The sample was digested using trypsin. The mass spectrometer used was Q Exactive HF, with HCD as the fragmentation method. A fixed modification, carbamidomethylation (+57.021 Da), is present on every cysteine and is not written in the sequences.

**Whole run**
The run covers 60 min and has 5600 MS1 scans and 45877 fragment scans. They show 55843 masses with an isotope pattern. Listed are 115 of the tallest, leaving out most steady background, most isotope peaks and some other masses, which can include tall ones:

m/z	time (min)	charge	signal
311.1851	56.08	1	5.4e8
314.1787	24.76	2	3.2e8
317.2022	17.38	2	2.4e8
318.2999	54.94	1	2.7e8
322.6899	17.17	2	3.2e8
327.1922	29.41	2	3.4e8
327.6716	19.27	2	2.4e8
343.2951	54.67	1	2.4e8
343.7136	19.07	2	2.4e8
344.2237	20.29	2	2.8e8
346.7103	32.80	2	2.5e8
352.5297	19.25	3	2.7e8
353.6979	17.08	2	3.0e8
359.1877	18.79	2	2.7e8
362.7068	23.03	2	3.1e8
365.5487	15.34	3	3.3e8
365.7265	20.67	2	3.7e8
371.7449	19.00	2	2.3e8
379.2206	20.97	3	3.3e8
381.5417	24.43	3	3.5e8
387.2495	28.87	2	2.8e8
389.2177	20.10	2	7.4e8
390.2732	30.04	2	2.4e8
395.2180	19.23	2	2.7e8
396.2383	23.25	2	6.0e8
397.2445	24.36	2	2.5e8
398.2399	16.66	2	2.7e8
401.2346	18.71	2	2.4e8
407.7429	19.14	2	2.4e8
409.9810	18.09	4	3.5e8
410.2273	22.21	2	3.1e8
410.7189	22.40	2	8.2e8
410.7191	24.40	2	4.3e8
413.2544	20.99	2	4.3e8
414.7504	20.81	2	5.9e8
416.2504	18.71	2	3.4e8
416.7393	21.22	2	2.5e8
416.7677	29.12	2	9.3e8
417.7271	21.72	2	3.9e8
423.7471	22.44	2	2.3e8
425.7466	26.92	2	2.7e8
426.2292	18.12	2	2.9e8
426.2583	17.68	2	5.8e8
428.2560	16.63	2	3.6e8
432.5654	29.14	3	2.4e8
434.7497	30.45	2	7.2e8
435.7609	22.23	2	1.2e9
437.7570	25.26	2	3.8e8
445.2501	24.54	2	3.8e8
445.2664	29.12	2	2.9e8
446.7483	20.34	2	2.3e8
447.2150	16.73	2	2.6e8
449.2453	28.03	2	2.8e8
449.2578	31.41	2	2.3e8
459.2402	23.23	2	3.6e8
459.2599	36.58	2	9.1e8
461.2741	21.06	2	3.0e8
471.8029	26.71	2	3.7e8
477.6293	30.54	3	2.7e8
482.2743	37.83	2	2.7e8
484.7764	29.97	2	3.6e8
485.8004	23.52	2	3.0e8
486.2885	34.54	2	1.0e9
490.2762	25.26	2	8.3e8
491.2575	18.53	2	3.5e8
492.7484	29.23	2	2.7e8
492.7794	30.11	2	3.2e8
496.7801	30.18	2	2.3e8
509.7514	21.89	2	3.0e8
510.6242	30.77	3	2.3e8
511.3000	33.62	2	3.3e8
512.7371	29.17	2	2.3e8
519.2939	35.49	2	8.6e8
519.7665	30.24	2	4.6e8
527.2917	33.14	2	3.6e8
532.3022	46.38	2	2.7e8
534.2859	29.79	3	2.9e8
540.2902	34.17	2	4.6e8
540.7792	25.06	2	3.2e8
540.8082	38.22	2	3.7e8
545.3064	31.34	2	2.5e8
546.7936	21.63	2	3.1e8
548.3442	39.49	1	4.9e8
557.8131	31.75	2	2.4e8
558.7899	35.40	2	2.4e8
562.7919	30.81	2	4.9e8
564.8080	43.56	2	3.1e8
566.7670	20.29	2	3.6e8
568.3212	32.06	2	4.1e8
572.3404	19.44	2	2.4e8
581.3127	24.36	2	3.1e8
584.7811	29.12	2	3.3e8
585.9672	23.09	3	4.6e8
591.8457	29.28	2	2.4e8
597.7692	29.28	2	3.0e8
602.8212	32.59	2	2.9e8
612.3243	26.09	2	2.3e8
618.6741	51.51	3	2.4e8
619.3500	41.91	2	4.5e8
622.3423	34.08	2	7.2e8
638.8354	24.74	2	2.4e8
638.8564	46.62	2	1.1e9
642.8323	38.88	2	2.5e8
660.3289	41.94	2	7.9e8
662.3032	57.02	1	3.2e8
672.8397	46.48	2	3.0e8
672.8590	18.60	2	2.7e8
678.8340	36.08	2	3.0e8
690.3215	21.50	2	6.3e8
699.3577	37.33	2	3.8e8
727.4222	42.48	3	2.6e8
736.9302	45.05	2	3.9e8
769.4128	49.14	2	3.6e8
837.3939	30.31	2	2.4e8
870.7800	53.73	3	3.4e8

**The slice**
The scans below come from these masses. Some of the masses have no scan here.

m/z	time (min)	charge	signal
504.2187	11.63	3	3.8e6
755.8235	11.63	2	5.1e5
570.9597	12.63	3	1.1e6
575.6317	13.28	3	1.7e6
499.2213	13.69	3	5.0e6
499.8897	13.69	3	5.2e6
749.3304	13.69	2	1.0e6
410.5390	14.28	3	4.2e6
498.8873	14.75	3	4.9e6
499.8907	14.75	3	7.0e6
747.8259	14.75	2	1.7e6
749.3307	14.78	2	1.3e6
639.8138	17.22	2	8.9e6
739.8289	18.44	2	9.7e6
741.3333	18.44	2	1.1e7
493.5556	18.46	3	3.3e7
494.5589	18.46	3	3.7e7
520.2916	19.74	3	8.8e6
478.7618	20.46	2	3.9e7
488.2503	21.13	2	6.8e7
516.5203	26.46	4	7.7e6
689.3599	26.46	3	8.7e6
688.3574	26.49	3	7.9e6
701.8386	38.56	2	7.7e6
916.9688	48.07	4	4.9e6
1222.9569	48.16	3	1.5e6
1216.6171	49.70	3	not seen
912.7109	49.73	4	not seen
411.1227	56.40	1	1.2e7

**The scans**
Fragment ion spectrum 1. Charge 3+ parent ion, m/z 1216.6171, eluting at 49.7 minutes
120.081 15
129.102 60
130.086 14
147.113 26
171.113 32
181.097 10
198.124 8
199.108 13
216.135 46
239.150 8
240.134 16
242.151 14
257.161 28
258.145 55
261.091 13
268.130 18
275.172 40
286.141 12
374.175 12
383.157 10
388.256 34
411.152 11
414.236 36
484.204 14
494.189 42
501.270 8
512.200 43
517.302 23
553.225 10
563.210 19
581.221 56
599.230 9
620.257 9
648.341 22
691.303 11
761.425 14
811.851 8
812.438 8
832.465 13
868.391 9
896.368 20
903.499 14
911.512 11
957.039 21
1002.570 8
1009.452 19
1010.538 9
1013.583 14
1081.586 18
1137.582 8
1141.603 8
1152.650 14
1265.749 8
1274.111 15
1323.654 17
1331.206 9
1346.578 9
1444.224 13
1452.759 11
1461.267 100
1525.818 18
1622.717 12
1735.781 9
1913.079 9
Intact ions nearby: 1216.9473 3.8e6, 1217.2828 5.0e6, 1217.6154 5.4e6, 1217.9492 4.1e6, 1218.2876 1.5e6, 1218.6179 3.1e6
Likeliest peptide: (-17.03)-QDSPTSKPYTEEFEIPYRPALNVVAALMEIQK (prob. 99%)
Assignments: immonium F at 120.081; y1-H2O at 129.102; y1-NH3 at 130.086; y1 at 147.113; int(VA) at 171.113; int(PT-H2O) at 181.097; int(SK-H2O) at 198.124; int(PT) at 199.108; int(SK) at 216.135; int(IQ) at 242.151; y2-H2O at 257.161; y2-NH3 at 258.145; int(ME) at 261.091; int(SPT-H2O) at 268.130; y2 at 275.172; int(SPT) at 286.141; int(LME) at 374.175; a4 at 383.157; y3 at 388.256; b4 at 411.152; int(PTSK) at 414.236; a5 at 484.204; b5-H2O at 494.189; b5 at 512.200; y4 at 517.302; b6-H2O at 581.221; b6 at 599.230; int(PYTEE) at 620.257; y5 at 648.341; y6 at 761.425; b14 2+ at 811.851; y7 at 832.465; b15 2+ at 868.391; y8 at 903.499; y17 2+ at 957.039; y9 at 1002.570; y18 2+ at 1013.583; b22 2+ at 1274.111; b23 2+ at 1323.654; y23 2+ at 1331.206; b12 at 1346.578; b26 2+ at 1444.224; y25-NH3 2+ at 1452.759; y25 2+ at 1461.267; b15 at 1735.781; y17 at 1913.079

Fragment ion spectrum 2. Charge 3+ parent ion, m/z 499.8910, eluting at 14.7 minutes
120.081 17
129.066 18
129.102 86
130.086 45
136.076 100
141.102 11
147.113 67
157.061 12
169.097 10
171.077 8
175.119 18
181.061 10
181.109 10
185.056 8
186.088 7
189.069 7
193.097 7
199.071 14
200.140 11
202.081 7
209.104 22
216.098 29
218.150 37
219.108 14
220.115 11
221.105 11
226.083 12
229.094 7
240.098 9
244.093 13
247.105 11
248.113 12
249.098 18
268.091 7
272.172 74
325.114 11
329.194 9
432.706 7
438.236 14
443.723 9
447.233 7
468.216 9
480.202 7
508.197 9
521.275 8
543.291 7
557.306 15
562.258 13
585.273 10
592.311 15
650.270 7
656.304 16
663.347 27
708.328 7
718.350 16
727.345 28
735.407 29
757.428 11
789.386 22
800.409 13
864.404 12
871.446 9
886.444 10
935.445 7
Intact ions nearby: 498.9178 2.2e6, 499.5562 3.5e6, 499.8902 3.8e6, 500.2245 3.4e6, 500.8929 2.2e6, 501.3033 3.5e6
Likeliest peptide: NEQGMAHAAM(+15.99)GYAK selected as M+3 (prob. 99%)
Assignments: y1-H2O at 129.102; y1-NH3 at 130.086; immonium Y at 136.076; y1 at 147.113; y2-H2O at 200.140; a2 at 216.098; y2 at 218.150; b2-H2O at 226.083; b2 at 244.093; y8 2+ at 432.706; y4 at 438.236; y5-CH4SO at 521.275; y11 2+ at 562.258; y5 at 585.273; y6-CH4SO at 592.311; y6 at 656.304; y7-CH4SO at 663.347; y7 at 727.345; y8-CH4SO at 800.409; y8 at 864.404; y9-CH4SO at 871.446; y9 at 935.445

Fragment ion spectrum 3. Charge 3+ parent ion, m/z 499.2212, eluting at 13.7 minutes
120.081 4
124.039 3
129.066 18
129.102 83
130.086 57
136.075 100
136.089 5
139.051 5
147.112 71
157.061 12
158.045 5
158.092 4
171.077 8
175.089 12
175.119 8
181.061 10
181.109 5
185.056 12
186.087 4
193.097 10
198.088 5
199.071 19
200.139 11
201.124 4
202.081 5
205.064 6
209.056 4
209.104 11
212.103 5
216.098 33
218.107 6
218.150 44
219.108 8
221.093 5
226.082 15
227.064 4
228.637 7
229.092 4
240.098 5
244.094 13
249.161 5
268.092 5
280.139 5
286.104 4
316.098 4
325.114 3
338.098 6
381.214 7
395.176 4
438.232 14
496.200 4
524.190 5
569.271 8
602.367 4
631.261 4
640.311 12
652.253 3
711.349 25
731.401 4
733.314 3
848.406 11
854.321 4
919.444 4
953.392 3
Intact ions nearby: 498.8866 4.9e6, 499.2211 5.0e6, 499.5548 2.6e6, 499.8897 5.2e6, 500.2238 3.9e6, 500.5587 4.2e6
Likeliest peptide: NEQGM(+15.99)AHAAMGYAK selected as M+1 (prob. 99%)
Assignments: y1-H2O at 129.102; y1-NH3 at 130.086; immonium Y at 136.075; y1 at 147.112; int(QG-CO) at 158.092; int(AH-CO) at 181.109; int(QG) at 186.087; int(GY-CO) at 193.097; y2-H2O at 200.139; y2-NH3 at 201.124; int(GM(+15.99)) at 205.064; int(AH) at 209.104; a2 at 216.098; y2 at 218.150; int(GY) at 221.093; b2-H2O at 226.082; b2-NH3 at 227.064; b2 at 244.094; int(AHA) at 280.139; y3 at 381.214; y4 at 438.232; y5 at 569.271; y6 at 640.311; y7 at 711.349; y8 at 848.406; y9 at 919.444

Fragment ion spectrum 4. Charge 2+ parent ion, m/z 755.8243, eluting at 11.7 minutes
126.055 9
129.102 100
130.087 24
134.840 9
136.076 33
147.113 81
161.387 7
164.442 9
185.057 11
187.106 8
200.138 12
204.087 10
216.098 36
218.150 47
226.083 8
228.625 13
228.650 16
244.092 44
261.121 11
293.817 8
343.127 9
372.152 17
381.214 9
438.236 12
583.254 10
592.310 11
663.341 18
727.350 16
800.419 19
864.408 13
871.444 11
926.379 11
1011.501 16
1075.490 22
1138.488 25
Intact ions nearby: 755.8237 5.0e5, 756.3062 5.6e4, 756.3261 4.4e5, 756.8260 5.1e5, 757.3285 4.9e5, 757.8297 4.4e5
Likeliest peptide: NEQGM(+15.99)AHAAM(+15.99)GYAK (prob. 99%)
Assignments: y1-H2O at 129.102; y1-NH3 at 130.087; immonium Y at 136.076; y1 at 147.113; y2-H2O at 200.138; a2 at 216.098; y2 at 218.150; b2-H2O at 226.083; b2 at 244.092; b3 at 372.152; y3 at 381.214; y4 at 438.236; y6-CH4SO at 592.310; y7 at 727.350; y8 at 864.408; y9-CH4SO at 871.444; b9 at 926.379

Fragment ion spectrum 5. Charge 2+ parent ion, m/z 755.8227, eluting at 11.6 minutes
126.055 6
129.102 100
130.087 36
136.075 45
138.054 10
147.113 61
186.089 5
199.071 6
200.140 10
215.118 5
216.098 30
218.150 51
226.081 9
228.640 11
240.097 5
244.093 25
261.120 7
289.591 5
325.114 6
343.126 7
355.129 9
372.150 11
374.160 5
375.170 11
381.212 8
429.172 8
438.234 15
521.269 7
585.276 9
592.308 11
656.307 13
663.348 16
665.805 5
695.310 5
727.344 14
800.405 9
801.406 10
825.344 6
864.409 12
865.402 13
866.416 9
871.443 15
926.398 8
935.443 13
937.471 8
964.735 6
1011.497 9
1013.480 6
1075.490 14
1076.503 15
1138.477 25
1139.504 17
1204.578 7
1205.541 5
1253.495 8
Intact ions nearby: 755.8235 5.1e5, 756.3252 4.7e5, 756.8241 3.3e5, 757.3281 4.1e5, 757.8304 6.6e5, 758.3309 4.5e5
Same precursor as scan 4 and at about the same time. Shared peaks include that scan's b2, b3, y1, y2, y3, y4, y7 and y8.
Likeliest peptide: NEQGM(+15.99)AHAAM(+15.99)GYAK (prob. 99%)
Assignments: y1-H2O at 129.102; y1-NH3 at 130.087; immonium Y at 136.075; y1 at 147.113; int(QG) at 186.089; y2-H2O at 200.140; a2 at 216.098; y2 at 218.150; b2-H2O at 226.081; b2 at 244.093; b3-NH3 at 355.129; b3 at 372.150; y3 at 381.212; b4 at 429.172; y4 at 438.234; y5-CH4SO at 521.269; y5 at 585.276; y6-CH4SO at 592.308; y6 at 656.307; y7-CH4SO at 663.348; y7 at 727.344; y8-CH4SO at 800.405; y8 at 864.409; y9-CH4SO at 871.443; y9 at 935.443; y11 at 1139.504

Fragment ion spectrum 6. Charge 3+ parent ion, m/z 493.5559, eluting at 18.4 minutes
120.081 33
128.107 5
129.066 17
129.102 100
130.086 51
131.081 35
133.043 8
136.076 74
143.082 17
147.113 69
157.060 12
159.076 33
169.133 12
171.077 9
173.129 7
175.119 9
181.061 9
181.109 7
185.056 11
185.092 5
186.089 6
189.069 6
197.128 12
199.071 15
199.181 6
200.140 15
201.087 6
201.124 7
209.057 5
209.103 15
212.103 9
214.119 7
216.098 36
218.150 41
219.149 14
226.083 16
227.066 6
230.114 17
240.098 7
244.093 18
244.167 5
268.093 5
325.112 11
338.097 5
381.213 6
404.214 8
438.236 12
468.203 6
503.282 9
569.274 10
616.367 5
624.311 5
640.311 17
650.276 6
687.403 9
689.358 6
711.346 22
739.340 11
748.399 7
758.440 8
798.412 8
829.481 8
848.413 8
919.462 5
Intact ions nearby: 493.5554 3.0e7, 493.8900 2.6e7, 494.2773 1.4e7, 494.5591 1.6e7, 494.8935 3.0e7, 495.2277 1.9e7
Compared with scan 5, the neutral mass is about 31.98 Da lighter. Shared peaks include that scan's b2, y1, y2, y3 and y4.
Likeliest peptide: NEQGMAHAAMGYAK (prob. 99%)
Assignments: y1-H2O at 129.102; y1-NH3 at 130.086; immonium Y at 136.076; int(AA) at 143.082; y1 at 147.113; int(AH-CO) at 181.109; int(QG) at 186.089; int(GM) at 189.069; y2-H2O at 200.140; y2-NH3 at 201.124; int(AH) at 209.103; a2 at 216.098; y2 at 218.150; b2-H2O at 226.083; b2-NH3 at 227.066; b2 at 244.093; y3 at 381.213; y4 at 438.236; y5 at 569.274; y6 at 640.311; y7 at 711.346; y8 at 848.413
Likely interfering peptide: SAAAALVGAEK [z=2] - b2 at 159.076; b3 at 230.114; y4 at 404.214; y5 at 503.282; y6 at 616.367; y7 at 687.403; y8 at 758.440; y9 at 829.481

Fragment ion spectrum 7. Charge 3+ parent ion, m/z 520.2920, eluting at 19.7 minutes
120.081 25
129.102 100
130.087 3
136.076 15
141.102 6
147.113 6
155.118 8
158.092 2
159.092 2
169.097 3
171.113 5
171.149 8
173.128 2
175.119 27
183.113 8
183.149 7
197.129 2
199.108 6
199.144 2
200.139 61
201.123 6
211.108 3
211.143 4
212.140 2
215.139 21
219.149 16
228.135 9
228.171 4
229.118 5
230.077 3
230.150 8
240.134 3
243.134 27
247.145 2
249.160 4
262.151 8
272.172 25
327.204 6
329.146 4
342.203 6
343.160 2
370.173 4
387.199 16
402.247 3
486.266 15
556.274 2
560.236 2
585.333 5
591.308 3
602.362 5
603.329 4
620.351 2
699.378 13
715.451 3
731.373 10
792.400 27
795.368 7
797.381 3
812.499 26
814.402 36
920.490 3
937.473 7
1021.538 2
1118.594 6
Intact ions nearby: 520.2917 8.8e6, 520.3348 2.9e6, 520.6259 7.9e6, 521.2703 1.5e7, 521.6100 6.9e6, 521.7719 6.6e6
Likeliest peptide: IEVVPTKPYQTQR (prob. 99%)
Assignments: immonium Y at 136.076; y1-NH3 at 158.092; y1 at 175.119; a2 at 215.139; b2 at 243.134; int(PTK) at 327.204; b3 at 342.203; y3-NH3 at 387.199; y6 at 792.400; y7 at 920.490; y8 at 1021.538; y9 at 1118.594

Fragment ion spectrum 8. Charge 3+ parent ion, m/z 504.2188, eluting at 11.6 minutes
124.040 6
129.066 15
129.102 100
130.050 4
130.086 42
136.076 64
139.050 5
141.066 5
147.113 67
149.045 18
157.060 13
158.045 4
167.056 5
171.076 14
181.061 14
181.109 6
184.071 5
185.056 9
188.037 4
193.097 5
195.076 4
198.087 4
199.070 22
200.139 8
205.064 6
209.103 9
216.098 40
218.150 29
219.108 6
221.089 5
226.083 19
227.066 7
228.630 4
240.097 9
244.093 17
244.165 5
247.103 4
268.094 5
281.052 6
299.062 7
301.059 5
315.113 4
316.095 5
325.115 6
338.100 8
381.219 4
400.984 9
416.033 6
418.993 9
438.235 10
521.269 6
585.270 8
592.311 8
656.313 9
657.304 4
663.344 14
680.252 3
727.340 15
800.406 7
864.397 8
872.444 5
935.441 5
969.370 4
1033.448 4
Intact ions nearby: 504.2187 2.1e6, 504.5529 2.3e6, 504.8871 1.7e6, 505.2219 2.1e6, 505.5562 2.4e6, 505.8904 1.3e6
The same neutral mass as scan 4, in a different charge state and at about the same time. The peaks in common include scan 4's b2, y1, y2, y3, y4, y7 and y8.
Likeliest peptide: NEQGM(+15.99)AHAAM(+15.99)GYAK (prob. 99%)
Assignments: y1-H2O at 129.102; y1-NH3 at 130.086; immonium Y at 136.076; y1 at 147.113; int(AH-CO) at 181.109; y2-H2O at 200.139; int(GM(+15.99)) at 205.064; int(AH) at 209.103; a2 at 216.098; y2 at 218.150; b2-H2O at 226.083; b2-NH3 at 227.066; b2 at 244.093; y3 at 381.219; y4 at 438.235; y5-CH4SO at 521.269; y5 at 585.270; y6-CH4SO at 592.311; y6 at 656.313; y7-CH4SO at 663.344; y7 at 727.340; y8-CH4SO at 800.406; y8 at 864.397; y9 at 935.441

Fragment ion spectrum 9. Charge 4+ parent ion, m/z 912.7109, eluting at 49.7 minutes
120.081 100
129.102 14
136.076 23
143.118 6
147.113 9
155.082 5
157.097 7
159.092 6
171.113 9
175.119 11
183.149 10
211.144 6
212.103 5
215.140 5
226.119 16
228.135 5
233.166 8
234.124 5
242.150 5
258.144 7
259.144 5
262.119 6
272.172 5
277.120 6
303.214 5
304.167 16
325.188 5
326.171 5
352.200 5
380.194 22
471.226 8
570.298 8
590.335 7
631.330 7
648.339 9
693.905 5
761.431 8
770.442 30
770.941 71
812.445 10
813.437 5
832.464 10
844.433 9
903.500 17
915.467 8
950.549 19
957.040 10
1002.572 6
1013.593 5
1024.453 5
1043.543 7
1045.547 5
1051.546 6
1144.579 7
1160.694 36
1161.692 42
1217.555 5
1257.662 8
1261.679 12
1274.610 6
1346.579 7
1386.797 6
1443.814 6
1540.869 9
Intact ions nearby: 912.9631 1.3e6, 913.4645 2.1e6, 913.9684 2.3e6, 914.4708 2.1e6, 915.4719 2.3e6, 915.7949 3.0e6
The same neutral mass as scan 1, at another charge and at about the same time. Shared peaks include that scan's y1, y5, y6, y7, y8, y9, y17 2+ and y18 2+.
Likeliest peptide: (-17.03)-QDSPTSKPYTEEFEIPYRPALNVVAALMEIQK (prob. 90%)
Assignments: immonium F at 120.081; y1-H2O at 129.102; immonium Y at 136.076; y1 at 147.113; int(VAA) at 242.150; y2-NH3 at 258.144; y5 at 648.339; y6 at 761.431; y7 at 832.464; y8 at 903.500; y17 2+ at 957.040; y9 at 1002.572; y18 2+ at 1013.593; b11 at 1217.555; b12 at 1346.579

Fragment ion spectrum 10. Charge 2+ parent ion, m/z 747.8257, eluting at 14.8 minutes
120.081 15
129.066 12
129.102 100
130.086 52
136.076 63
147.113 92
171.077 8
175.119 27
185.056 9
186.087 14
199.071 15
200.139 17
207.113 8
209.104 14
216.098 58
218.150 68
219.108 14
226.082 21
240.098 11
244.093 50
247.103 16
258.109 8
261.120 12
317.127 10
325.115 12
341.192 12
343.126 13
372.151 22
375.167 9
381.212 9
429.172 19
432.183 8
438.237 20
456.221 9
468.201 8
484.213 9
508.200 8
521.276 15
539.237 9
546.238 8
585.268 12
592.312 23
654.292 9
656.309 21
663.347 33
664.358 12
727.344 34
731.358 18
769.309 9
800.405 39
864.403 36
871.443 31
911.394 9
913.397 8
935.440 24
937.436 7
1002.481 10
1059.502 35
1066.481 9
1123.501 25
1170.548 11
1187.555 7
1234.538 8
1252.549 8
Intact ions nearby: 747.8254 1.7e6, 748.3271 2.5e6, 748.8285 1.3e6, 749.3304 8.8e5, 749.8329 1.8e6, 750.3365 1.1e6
Compared with scan 5, the neutral mass is about 15.99 Da lighter. Recurring here: scan 5's y2, y3, y4, y5, y6, y7, y8 and y9. Moved by the same mass: that scan's y11 to 1123.501.
Likeliest peptide: NEQGMAHAAM(+15.99)GYAK (prob. 99%)
Assignments: y1-H2O at 129.102; y1-NH3 at 130.086; immonium Y at 136.076; y1 at 147.113; int(QG) at 186.087; y2-H2O at 200.139; int(AH) at 209.104; a2 at 216.098; y2 at 218.150; b2-H2O at 226.082; int(EQ-H2O) at 240.098; b2 at 244.093; int(EQ) at 258.109; int(QGM) at 317.127; b3 at 372.151; y3 at 381.212; b4 at 429.172; y4 at 438.237; y5-CH4SO at 521.276; y5 at 585.268; y6-CH4SO at 592.312; y6 at 656.309; y7-CH4SO at 663.347; y7 at 727.344; y8-CH4SO at 800.405; y8 at 864.403; y9-CH4SO at 871.443; y9 at 935.440; y10-CH4SO at 1002.481; y11-CH4SO at 1059.502; y10 at 1066.481; y11 at 1123.501; y12-CH4SO at 1187.555; y12-NH3 at 1234.538

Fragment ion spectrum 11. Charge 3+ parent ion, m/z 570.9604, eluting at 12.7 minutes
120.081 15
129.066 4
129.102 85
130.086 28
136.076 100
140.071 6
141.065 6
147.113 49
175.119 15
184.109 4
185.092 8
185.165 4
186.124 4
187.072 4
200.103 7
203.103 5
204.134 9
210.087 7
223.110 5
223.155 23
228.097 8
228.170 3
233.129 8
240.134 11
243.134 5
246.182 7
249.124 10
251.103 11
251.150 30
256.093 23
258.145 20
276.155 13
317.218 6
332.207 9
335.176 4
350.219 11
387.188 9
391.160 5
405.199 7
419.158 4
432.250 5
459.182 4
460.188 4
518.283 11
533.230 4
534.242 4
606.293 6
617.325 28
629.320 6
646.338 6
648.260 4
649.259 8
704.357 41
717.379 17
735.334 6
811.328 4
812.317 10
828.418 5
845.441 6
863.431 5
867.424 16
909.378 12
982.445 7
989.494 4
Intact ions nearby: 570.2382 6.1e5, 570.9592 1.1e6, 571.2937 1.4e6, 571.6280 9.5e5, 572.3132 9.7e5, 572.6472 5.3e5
Likeliest peptide: HLVKEDGSQAQLEEK (prob. 99%)
Assignments: y1-H2O at 129.102; y1-NH3 at 130.086; y1 at 147.113; y3 2+ at 203.103; a2 at 223.155; b2 at 251.150; y2-H2O at 258.145; y2 at 276.155; b3-H2O at 332.207; b3 at 350.219; y3-H2O at 387.188; y3 at 405.199; y4 at 518.283; y5-NH3 at 629.320; y5 at 646.338; y6 at 717.379; y7-NH3 at 828.418; y7 at 845.441; y9 at 989.494
Likely interfering peptide: FEKEAAEMGK [z=2] - y2 at 204.134; y3 at 335.176; y6 at 606.293; y7 at 735.334; y8 at 863.431

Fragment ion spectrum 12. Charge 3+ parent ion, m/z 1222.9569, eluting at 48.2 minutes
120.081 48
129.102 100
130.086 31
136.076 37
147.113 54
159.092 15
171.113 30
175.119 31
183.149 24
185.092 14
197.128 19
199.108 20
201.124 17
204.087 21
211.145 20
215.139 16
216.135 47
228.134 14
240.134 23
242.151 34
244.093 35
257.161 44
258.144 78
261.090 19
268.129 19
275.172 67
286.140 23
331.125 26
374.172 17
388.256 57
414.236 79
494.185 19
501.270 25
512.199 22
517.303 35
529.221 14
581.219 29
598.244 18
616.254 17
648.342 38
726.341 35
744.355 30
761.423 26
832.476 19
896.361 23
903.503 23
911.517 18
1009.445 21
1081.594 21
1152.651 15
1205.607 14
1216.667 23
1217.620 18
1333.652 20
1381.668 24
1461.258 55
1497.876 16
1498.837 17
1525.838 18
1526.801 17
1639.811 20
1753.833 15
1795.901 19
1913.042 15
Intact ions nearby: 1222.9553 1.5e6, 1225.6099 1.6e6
Likeliest peptide: QDSPTSKPYTEEFEIPYRPALNVVAALMEIQK selected as M+2 (prob. 85%)
Assignments: immonium F at 120.081; y1-H2O at 129.102; y1-NH3 at 130.086; immonium Y at 136.076; y1 at 147.113; int(VA) at 171.113; int(IP-CO) at 183.149; int(SP) at 185.092; int(PT) at 199.108; int(IP) at 211.145; int(SK) at 216.135; int(LN) at 228.134; int(IQ) at 242.151; b2 at 244.093; y2-H2O at 257.161; y2-NH3 at 258.144; int(ME) at 261.090; int(SPT-H2O) at 268.129; y2 at 275.172; int(SPT) at 286.140; b3 at 331.125; int(LME) at 374.172; y3 at 388.256; int(PTSK) at 414.236; b5-NH3 at 512.199; y4 at 517.303; b5 at 529.221; b6-H2O at 598.244; b6 at 616.254; y5 at 648.342; b7-H2O at 726.341; b7 at 744.355; y6 at 761.423; y7 at 832.476; y8 at 903.503; b24 2+ at 1381.668; y25 2+ at 1461.258; y17 at 1913.042

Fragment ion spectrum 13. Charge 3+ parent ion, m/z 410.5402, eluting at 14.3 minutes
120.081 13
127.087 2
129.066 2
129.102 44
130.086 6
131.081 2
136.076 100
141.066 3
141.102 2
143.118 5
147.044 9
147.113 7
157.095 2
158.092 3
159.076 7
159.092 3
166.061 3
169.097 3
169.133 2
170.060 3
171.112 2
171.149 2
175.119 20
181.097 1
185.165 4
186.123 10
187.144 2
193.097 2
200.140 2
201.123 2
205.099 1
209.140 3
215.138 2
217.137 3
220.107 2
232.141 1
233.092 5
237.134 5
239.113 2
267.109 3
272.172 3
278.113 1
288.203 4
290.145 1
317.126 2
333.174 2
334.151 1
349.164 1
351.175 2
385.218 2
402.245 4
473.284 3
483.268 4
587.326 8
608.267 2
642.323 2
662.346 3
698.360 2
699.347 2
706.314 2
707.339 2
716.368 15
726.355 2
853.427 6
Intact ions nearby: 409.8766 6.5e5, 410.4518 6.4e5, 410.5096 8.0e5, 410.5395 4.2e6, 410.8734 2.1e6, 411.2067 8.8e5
Likeliest peptide: YNVHENANLR (prob. 99%)
Assignments: immonium Y at 136.076; y1-NH3 at 158.092; y1 at 175.119; int(VH-CO) at 209.140; int(VH) at 237.134; int(HE-CO) at 239.113; int(HE) at 267.109; b2 at 278.113; y2 at 288.203; int(NVH) at 351.175; y3-NH3 at 385.218; y3 at 402.245; y4 at 473.284; y5 at 587.326; y6-H2O at 698.360; y6-NH3 at 699.347; y6 at 716.368; y7 at 853.427

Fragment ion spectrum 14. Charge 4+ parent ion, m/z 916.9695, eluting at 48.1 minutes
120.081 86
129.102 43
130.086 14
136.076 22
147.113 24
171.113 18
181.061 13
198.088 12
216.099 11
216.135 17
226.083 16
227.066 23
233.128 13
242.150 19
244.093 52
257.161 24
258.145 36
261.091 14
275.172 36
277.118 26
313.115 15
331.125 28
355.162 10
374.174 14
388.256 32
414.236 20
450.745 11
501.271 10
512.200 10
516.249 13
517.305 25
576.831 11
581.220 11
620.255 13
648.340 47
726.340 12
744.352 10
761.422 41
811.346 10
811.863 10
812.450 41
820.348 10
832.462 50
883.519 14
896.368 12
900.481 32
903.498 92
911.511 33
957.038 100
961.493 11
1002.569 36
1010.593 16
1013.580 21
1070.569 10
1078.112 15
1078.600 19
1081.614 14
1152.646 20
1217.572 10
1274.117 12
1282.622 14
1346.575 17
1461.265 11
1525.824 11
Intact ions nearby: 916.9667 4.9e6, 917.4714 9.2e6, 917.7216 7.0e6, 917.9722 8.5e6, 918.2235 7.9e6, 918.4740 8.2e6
Against scan 1, the neutral mass is about 17.02 Da heavier. Shared peaks include scan 1's y5, y6, y7, y8, y9, y17 2+, y18 2+ and y25 2+. Shifted by that mass, divided by the ion's charge: scan 1's b22 2+ to 1282.622.
Likeliest peptide: QDSPTSKPYTEEFEIPYRPALNVVAALMEIQK (prob. 99%)
Assignments: immonium F at 120.081; y1-H2O at 129.102; y1-NH3 at 130.086; immonium Y at 136.076; y1 at 147.113; int(VA) at 171.113; a2 at 216.099; int(SK) at 216.135; b2-H2O at 226.083; b2-NH3 at 227.066; int(IQ) at 242.150; b2 at 244.093; y2-H2O at 257.161; y2-NH3 at 258.145; int(ME) at 261.091; y2 at 275.172; int(EF) at 277.118; b3-H2O at 313.115; b3 at 331.125; int(LME) at 374.174; y3 at 388.256; int(PTSK) at 414.236; b5-NH3 at 512.200; int(PYTEE) at 620.255; y5 at 648.340; b7-H2O at 726.340; b7 at 744.352; y6 at 761.422; y7 at 832.462; y8 at 903.498; y17 2+ at 957.038; y9 at 1002.569; y18 2+ at 1013.580; y19 2+ at 1078.112; b22-NH3 2+ at 1274.117; b22 2+ at 1282.622; b12-NH3 at 1346.575; y25 2+ at 1461.265

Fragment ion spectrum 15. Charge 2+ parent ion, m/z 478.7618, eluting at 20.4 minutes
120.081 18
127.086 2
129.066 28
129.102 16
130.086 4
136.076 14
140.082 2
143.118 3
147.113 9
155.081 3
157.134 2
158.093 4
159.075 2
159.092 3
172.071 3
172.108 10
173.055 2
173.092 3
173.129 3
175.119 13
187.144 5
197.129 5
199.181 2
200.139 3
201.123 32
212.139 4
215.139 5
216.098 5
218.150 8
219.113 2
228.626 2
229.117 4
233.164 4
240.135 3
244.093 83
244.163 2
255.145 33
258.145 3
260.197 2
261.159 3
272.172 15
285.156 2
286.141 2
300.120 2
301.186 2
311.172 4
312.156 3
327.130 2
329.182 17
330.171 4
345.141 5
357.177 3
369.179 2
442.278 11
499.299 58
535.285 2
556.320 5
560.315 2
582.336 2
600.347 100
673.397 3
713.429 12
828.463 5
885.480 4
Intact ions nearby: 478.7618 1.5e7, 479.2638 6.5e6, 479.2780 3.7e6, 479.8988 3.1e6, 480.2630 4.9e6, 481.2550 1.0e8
Likeliest peptide: AGDITGGLPR (prob. 99%)
Assignments: b2 at 129.066; y1-NH3 at 158.093; int(TG) at 159.075; int(GD) at 173.055; y1 at 175.119; int(IT-CO) at 187.144; int(IT-H2O) at 197.129; int(DI-CO) at 201.123; int(IT) at 215.139; a3 at 216.098; int(DI) at 229.117; b3 at 244.093; y2-NH3 at 255.145; y2 at 272.172; int(GDI) at 286.141; a4 at 329.182; b4 at 357.177; y4 at 442.278; y5 at 499.299; y6-H2O at 582.336; y6 at 600.347; y7 at 713.429; y8 at 828.463; y9 at 885.480

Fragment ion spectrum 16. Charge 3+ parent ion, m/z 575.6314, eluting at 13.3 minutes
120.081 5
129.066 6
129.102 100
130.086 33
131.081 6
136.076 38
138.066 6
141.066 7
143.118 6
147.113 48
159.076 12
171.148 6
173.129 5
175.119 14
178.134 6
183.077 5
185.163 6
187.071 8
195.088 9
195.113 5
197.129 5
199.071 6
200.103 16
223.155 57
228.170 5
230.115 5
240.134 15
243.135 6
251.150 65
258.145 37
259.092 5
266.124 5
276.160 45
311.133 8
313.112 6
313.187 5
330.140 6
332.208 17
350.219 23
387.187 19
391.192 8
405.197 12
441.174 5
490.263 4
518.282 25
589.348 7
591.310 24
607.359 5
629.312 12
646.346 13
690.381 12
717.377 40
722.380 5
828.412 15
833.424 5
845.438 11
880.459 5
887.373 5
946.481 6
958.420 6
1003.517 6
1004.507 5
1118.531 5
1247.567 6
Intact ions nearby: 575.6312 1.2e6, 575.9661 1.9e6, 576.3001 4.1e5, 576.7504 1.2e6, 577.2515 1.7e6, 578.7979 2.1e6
Likeliest peptide: unidentified

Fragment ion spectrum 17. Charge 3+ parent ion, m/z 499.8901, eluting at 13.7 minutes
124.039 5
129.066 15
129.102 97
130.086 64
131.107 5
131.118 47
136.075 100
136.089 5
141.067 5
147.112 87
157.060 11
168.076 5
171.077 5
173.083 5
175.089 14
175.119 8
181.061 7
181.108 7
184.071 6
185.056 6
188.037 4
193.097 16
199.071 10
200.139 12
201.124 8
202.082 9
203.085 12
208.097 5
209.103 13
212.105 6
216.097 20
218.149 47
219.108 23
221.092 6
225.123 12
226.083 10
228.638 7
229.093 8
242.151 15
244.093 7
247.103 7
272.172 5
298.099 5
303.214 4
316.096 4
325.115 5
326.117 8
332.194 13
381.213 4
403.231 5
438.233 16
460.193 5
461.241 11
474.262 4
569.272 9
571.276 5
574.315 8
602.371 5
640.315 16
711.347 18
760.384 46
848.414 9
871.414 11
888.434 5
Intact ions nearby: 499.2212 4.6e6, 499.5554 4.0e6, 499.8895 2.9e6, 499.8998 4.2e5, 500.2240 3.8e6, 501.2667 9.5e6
Likeliest peptide: NEQGM(+15.99)AHAAMGYAK selected as M+3 (prob. 99%)
Assignments: y1-H2O at 129.102; y1-NH3 at 130.086; immonium Y at 136.075; y1 at 147.112; int(AM-CO) at 175.089; int(AH-CO) at 181.108; int(GY-CO) at 193.097; y2-H2O at 200.139; y2-NH3 at 201.124; int(AM) at 203.085; int(AH) at 209.103; a2 at 216.097; y2 at 218.149; int(GY) at 221.092; b2-H2O at 226.083; b2 at 244.093; y3 at 381.213; y4 at 438.233; y5 at 569.272; y6 at 640.315; y7 at 711.347; y8 at 848.414

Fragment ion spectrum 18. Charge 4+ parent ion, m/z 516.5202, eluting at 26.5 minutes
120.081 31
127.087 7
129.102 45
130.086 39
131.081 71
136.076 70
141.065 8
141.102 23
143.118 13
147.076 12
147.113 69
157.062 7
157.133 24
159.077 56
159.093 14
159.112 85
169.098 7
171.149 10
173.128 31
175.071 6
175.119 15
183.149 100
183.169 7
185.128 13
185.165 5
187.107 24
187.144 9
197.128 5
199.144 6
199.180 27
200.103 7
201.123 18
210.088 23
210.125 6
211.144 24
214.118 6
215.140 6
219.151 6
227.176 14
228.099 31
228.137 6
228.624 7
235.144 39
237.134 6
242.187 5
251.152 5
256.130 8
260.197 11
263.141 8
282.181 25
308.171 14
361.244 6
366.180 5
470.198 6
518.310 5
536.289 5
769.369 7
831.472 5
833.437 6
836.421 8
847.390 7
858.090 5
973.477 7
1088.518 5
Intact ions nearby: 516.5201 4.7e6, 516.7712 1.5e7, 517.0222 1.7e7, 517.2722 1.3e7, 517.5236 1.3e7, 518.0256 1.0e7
Likeliest peptide: ASSVPIAVHLDHGGTMETIK (prob. 90%)
Assignments: y1-H2O at 129.102; y1-NH3 at 130.086; a2 at 131.081; b2-H2O at 141.065; y1 at 147.113; b2 at 159.077; b3-H2O at 228.099; y4-NH3 2+ at 237.134; y2-H2O at 242.187; y2 at 260.197; int(PIA) at 282.181; int(AVH) at 308.171; y3 at 361.244; int(HLD) at 366.180; int(PIAVH) at 518.310; y8 at 836.421; y9 at 973.477; y10 at 1088.518

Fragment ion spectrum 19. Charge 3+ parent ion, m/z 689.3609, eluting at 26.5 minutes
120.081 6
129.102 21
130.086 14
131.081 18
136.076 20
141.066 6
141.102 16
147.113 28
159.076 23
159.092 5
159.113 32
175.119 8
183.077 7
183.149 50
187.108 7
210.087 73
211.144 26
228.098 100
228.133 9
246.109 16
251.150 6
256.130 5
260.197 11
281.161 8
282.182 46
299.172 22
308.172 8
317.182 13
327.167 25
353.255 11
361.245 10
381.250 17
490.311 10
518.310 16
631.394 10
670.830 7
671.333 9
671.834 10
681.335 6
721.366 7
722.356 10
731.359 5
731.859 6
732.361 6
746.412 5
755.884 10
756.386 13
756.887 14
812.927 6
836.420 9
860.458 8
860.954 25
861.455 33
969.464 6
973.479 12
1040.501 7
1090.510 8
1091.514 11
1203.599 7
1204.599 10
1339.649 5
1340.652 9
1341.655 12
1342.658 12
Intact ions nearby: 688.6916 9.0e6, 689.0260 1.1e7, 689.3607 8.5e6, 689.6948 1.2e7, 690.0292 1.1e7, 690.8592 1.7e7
Likeliest peptide: ASSVPIAVHLDHGGTMETIK selected as M+3 (prob. 90%)
Assignments: y1-H2O at 129.102; y1-NH3 at 130.086; a2 at 131.081; b2-H2O at 141.066; y1 at 147.113; b2 at 159.076; b3-H2O at 228.098; b3 at 246.109; y2 at 260.197; int(PIA) at 282.182; int(AVH) at 308.172; b4-H2O at 327.167; y3 at 361.245; int(VPIA) at 381.250; int(PIAVH) at 518.310; int(PIAVHL) at 631.394; y8 at 836.420; y9 at 973.479

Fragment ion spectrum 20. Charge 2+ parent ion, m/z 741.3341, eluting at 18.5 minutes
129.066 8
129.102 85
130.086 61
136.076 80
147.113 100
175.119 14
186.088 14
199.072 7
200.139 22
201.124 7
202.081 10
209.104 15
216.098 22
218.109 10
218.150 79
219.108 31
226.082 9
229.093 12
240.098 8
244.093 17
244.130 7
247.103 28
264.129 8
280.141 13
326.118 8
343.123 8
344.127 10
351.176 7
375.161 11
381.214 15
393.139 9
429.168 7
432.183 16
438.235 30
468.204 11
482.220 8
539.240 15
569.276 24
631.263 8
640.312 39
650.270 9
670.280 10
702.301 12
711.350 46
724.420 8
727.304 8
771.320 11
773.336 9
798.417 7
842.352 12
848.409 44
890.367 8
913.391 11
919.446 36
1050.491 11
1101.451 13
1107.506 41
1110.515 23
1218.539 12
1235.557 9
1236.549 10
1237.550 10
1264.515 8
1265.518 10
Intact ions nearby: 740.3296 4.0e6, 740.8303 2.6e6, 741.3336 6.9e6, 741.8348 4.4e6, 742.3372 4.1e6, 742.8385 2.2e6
Likeliest peptide: NEQGMAHAAMGYAK selected as M+3 (prob. 99%)
Assignments: y1-H2O at 129.102; y1-NH3 at 130.086; immonium Y at 136.076; y1 at 147.113; int(QG) at 186.088; y2-H2O at 200.139; y2-NH3 at 201.124; int(AH) at 209.104; a2 at 216.098; y2 at 218.150; b2-H2O at 226.082; b2 at 244.093; int(AHA) at 280.141; int(AHAA) at 351.176; y3 at 381.214; y4 at 438.235; y5 at 569.276; y6 at 640.312; y7 at 711.350; y8 at 848.409; y9 at 919.446; y10 at 1050.491; y11 at 1107.506; y12-NH3 at 1218.539; y12 at 1235.557

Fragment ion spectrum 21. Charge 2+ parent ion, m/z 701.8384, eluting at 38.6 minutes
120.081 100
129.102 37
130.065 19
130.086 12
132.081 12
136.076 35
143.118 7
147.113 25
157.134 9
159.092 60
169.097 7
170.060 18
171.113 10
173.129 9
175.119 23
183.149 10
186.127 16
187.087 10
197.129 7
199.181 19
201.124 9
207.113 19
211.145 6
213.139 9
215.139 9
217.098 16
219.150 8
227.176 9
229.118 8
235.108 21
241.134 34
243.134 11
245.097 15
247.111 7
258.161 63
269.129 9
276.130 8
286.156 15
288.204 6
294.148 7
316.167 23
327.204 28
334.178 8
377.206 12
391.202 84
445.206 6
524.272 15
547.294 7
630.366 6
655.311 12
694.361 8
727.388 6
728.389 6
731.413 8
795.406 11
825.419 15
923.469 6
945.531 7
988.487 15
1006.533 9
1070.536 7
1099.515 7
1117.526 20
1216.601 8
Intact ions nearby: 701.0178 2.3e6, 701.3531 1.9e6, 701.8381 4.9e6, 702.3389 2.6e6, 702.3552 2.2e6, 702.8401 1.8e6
Likeliest peptide: WVEYGLMFTEK (prob. 99%)
Assignments: immonium F at 120.081; y1-H2O at 129.102; y1-NH3 at 130.086; immonium Y at 136.076; y1 at 147.113; immonium W at 159.092; a2 at 258.161; b2 at 286.156; int(YGL) at 334.178; y3 at 377.206; y4 at 524.272; y5 at 655.311; y7 at 825.419; y8 at 988.487; y9-H2O at 1099.515; y9 at 1117.526; y10 at 1216.601

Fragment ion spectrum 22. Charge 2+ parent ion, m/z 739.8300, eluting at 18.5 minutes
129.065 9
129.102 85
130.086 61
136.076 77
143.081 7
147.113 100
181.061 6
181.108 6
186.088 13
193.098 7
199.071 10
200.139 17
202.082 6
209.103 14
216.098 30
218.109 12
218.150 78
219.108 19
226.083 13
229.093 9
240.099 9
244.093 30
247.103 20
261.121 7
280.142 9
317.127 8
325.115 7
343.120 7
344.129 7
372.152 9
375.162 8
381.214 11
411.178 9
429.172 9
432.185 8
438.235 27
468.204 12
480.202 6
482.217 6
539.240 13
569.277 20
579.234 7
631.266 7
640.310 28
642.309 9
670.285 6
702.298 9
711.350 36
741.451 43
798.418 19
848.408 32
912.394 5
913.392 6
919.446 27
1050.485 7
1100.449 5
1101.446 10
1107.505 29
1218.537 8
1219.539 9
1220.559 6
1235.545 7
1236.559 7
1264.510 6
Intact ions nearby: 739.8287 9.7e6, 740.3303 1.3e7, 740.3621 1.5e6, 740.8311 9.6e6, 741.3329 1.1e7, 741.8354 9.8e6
The same neutral mass as scan 6, at another charge and at about the same time. Shared peaks include that scan's y1, y2, y3, y4, y5, y6, y7 and y8.
Likeliest peptide: NEQGMAHAAMGYAK (prob. 99%)
Assignments: y1-H2O at 129.102; y1-NH3 at 130.086; immonium Y at 136.076; int(AA) at 143.081; y1 at 147.113; int(AH-CO) at 181.108; int(QG) at 186.088; y2-H2O at 200.139; int(AH) at 209.103; a2 at 216.098; y2 at 218.150; b2-H2O at 226.083; b2 at 244.093; int(AHA) at 280.142; int(QGM) at 317.127; b3 at 372.152; y3 at 381.214; int(MAHA) at 411.178; b4 at 429.172; y4 at 438.235; y5 at 569.277; y6 at 640.310; y7 at 711.350; y8 at 848.408; y9 at 919.446; y10 at 1050.485; y11 at 1107.505; y12-NH3 at 1218.537; y12-NH3 isotope at 1219.539

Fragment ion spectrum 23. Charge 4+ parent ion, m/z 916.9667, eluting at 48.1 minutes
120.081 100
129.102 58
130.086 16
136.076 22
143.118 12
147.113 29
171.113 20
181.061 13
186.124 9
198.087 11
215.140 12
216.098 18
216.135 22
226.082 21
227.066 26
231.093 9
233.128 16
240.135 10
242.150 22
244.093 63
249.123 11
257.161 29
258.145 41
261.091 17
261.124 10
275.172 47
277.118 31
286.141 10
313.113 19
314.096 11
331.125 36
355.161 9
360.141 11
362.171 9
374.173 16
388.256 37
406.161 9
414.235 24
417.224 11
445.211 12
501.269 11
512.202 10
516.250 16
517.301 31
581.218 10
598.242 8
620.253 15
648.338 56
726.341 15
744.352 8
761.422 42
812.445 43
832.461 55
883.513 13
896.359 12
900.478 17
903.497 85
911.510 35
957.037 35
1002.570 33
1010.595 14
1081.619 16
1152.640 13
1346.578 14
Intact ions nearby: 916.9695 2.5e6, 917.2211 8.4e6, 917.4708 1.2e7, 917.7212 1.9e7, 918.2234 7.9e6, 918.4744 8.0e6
Same precursor as scan 14 and at about the same time. Shared peaks include scan 14's y2, y3, y5, y6, y7, y8, y9 and y17 2+.
Likeliest peptide: QDSPTSKPYTEEFEIPYRPALNVVAALMEIQK (prob. 90%)
Assignments: immonium F at 120.081; y1-H2O at 129.102; y1-NH3 at 130.086; immonium Y at 136.076; int(VA-CO) at 143.118; y1 at 147.113; int(VA) at 171.113; a2 at 216.098; int(SK) at 216.135; b2-H2O at 226.082; b2-NH3 at 227.066; int(PY-CO) at 233.128; int(IQ) at 242.150; b2 at 244.093; int(EF-CO) at 249.123; y2-H2O at 257.161; y2-NH3 at 258.145; int(ME) at 261.091; int(PY) at 261.124; y2 at 275.172; int(EF) at 277.118; int(SPT) at 286.141; b3-H2O at 313.113; b3-NH3 at 314.096; b3 at 331.125; int(TEE) at 360.141; int(PYT) at 362.171; int(LME) at 374.173; y3 at 388.256; int(EEF) at 406.161; int(PTSK) at 414.235; int(PYR) at 417.224; int(ALME) at 445.211; b5-NH3 at 512.202; y4 at 517.301; b6-H2O at 598.242; int(PYTEE) at 620.253; y5 at 648.338; b7-H2O at 726.341; b7 at 744.352; y6 at 761.422; y7 at 832.461; y8 at 903.497; y17 2+ at 957.037; y9 at 1002.570; b12-NH3 at 1346.578

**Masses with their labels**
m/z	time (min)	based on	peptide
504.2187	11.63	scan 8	NEQGM(+15.99)AHAAM(+15.99)GYAK
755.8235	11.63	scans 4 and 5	NEQGM(+15.99)AHAAM(+15.99)GYAK
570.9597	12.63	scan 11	HLVKEDGSQAQLEEK
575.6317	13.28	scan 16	unknown
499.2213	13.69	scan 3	NEQGM(+15.99)AHAAMGYAK selected as M+1
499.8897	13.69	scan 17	NEQGM(+15.99)AHAAMGYAK selected as M+3
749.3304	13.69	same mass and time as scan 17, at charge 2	NEQGM(+15.99)AHAAMGYAK selected as M+3
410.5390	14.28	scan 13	YNVHENANLR
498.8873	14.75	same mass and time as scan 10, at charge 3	NEQGMAHAAM(+15.99)GYAK
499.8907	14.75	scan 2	NEQGMAHAAM(+15.99)GYAK selected as M+3
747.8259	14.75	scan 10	NEQGMAHAAM(+15.99)GYAK
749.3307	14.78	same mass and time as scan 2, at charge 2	NEQGMAHAAM(+15.99)GYAK selected as M+3
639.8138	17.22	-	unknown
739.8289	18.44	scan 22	NEQGMAHAAMGYAK
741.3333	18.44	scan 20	NEQGMAHAAMGYAK selected as M+3
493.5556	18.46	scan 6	NEQGMAHAAMGYAK
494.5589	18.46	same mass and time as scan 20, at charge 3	NEQGMAHAAMGYAK selected as M+3
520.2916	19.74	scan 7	IEVVPTKPYQTQR
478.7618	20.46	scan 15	AGDITGGLPR
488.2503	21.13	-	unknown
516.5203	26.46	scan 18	ASSVPIAVHLDHGGTMETIK
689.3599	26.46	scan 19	ASSVPIAVHLDHGGTMETIK selected as M+3
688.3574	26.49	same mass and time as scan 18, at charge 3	ASSVPIAVHLDHGGTMETIK
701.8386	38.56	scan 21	WVEYGLMFTEK
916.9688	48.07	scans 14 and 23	QDSPTSKPYTEEFEIPYRPALNVVAALMEIQK
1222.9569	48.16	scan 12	QDSPTSKPYTEEFEIPYRPALNVVAALMEIQK selected as M+2
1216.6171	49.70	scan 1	(-17.03)-QDSPTSKPYTEEFEIPYRPALNVVAALMEIQK
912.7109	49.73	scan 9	(-17.03)-QDSPTSKPYTEEFEIPYRPALNVVAALMEIQK
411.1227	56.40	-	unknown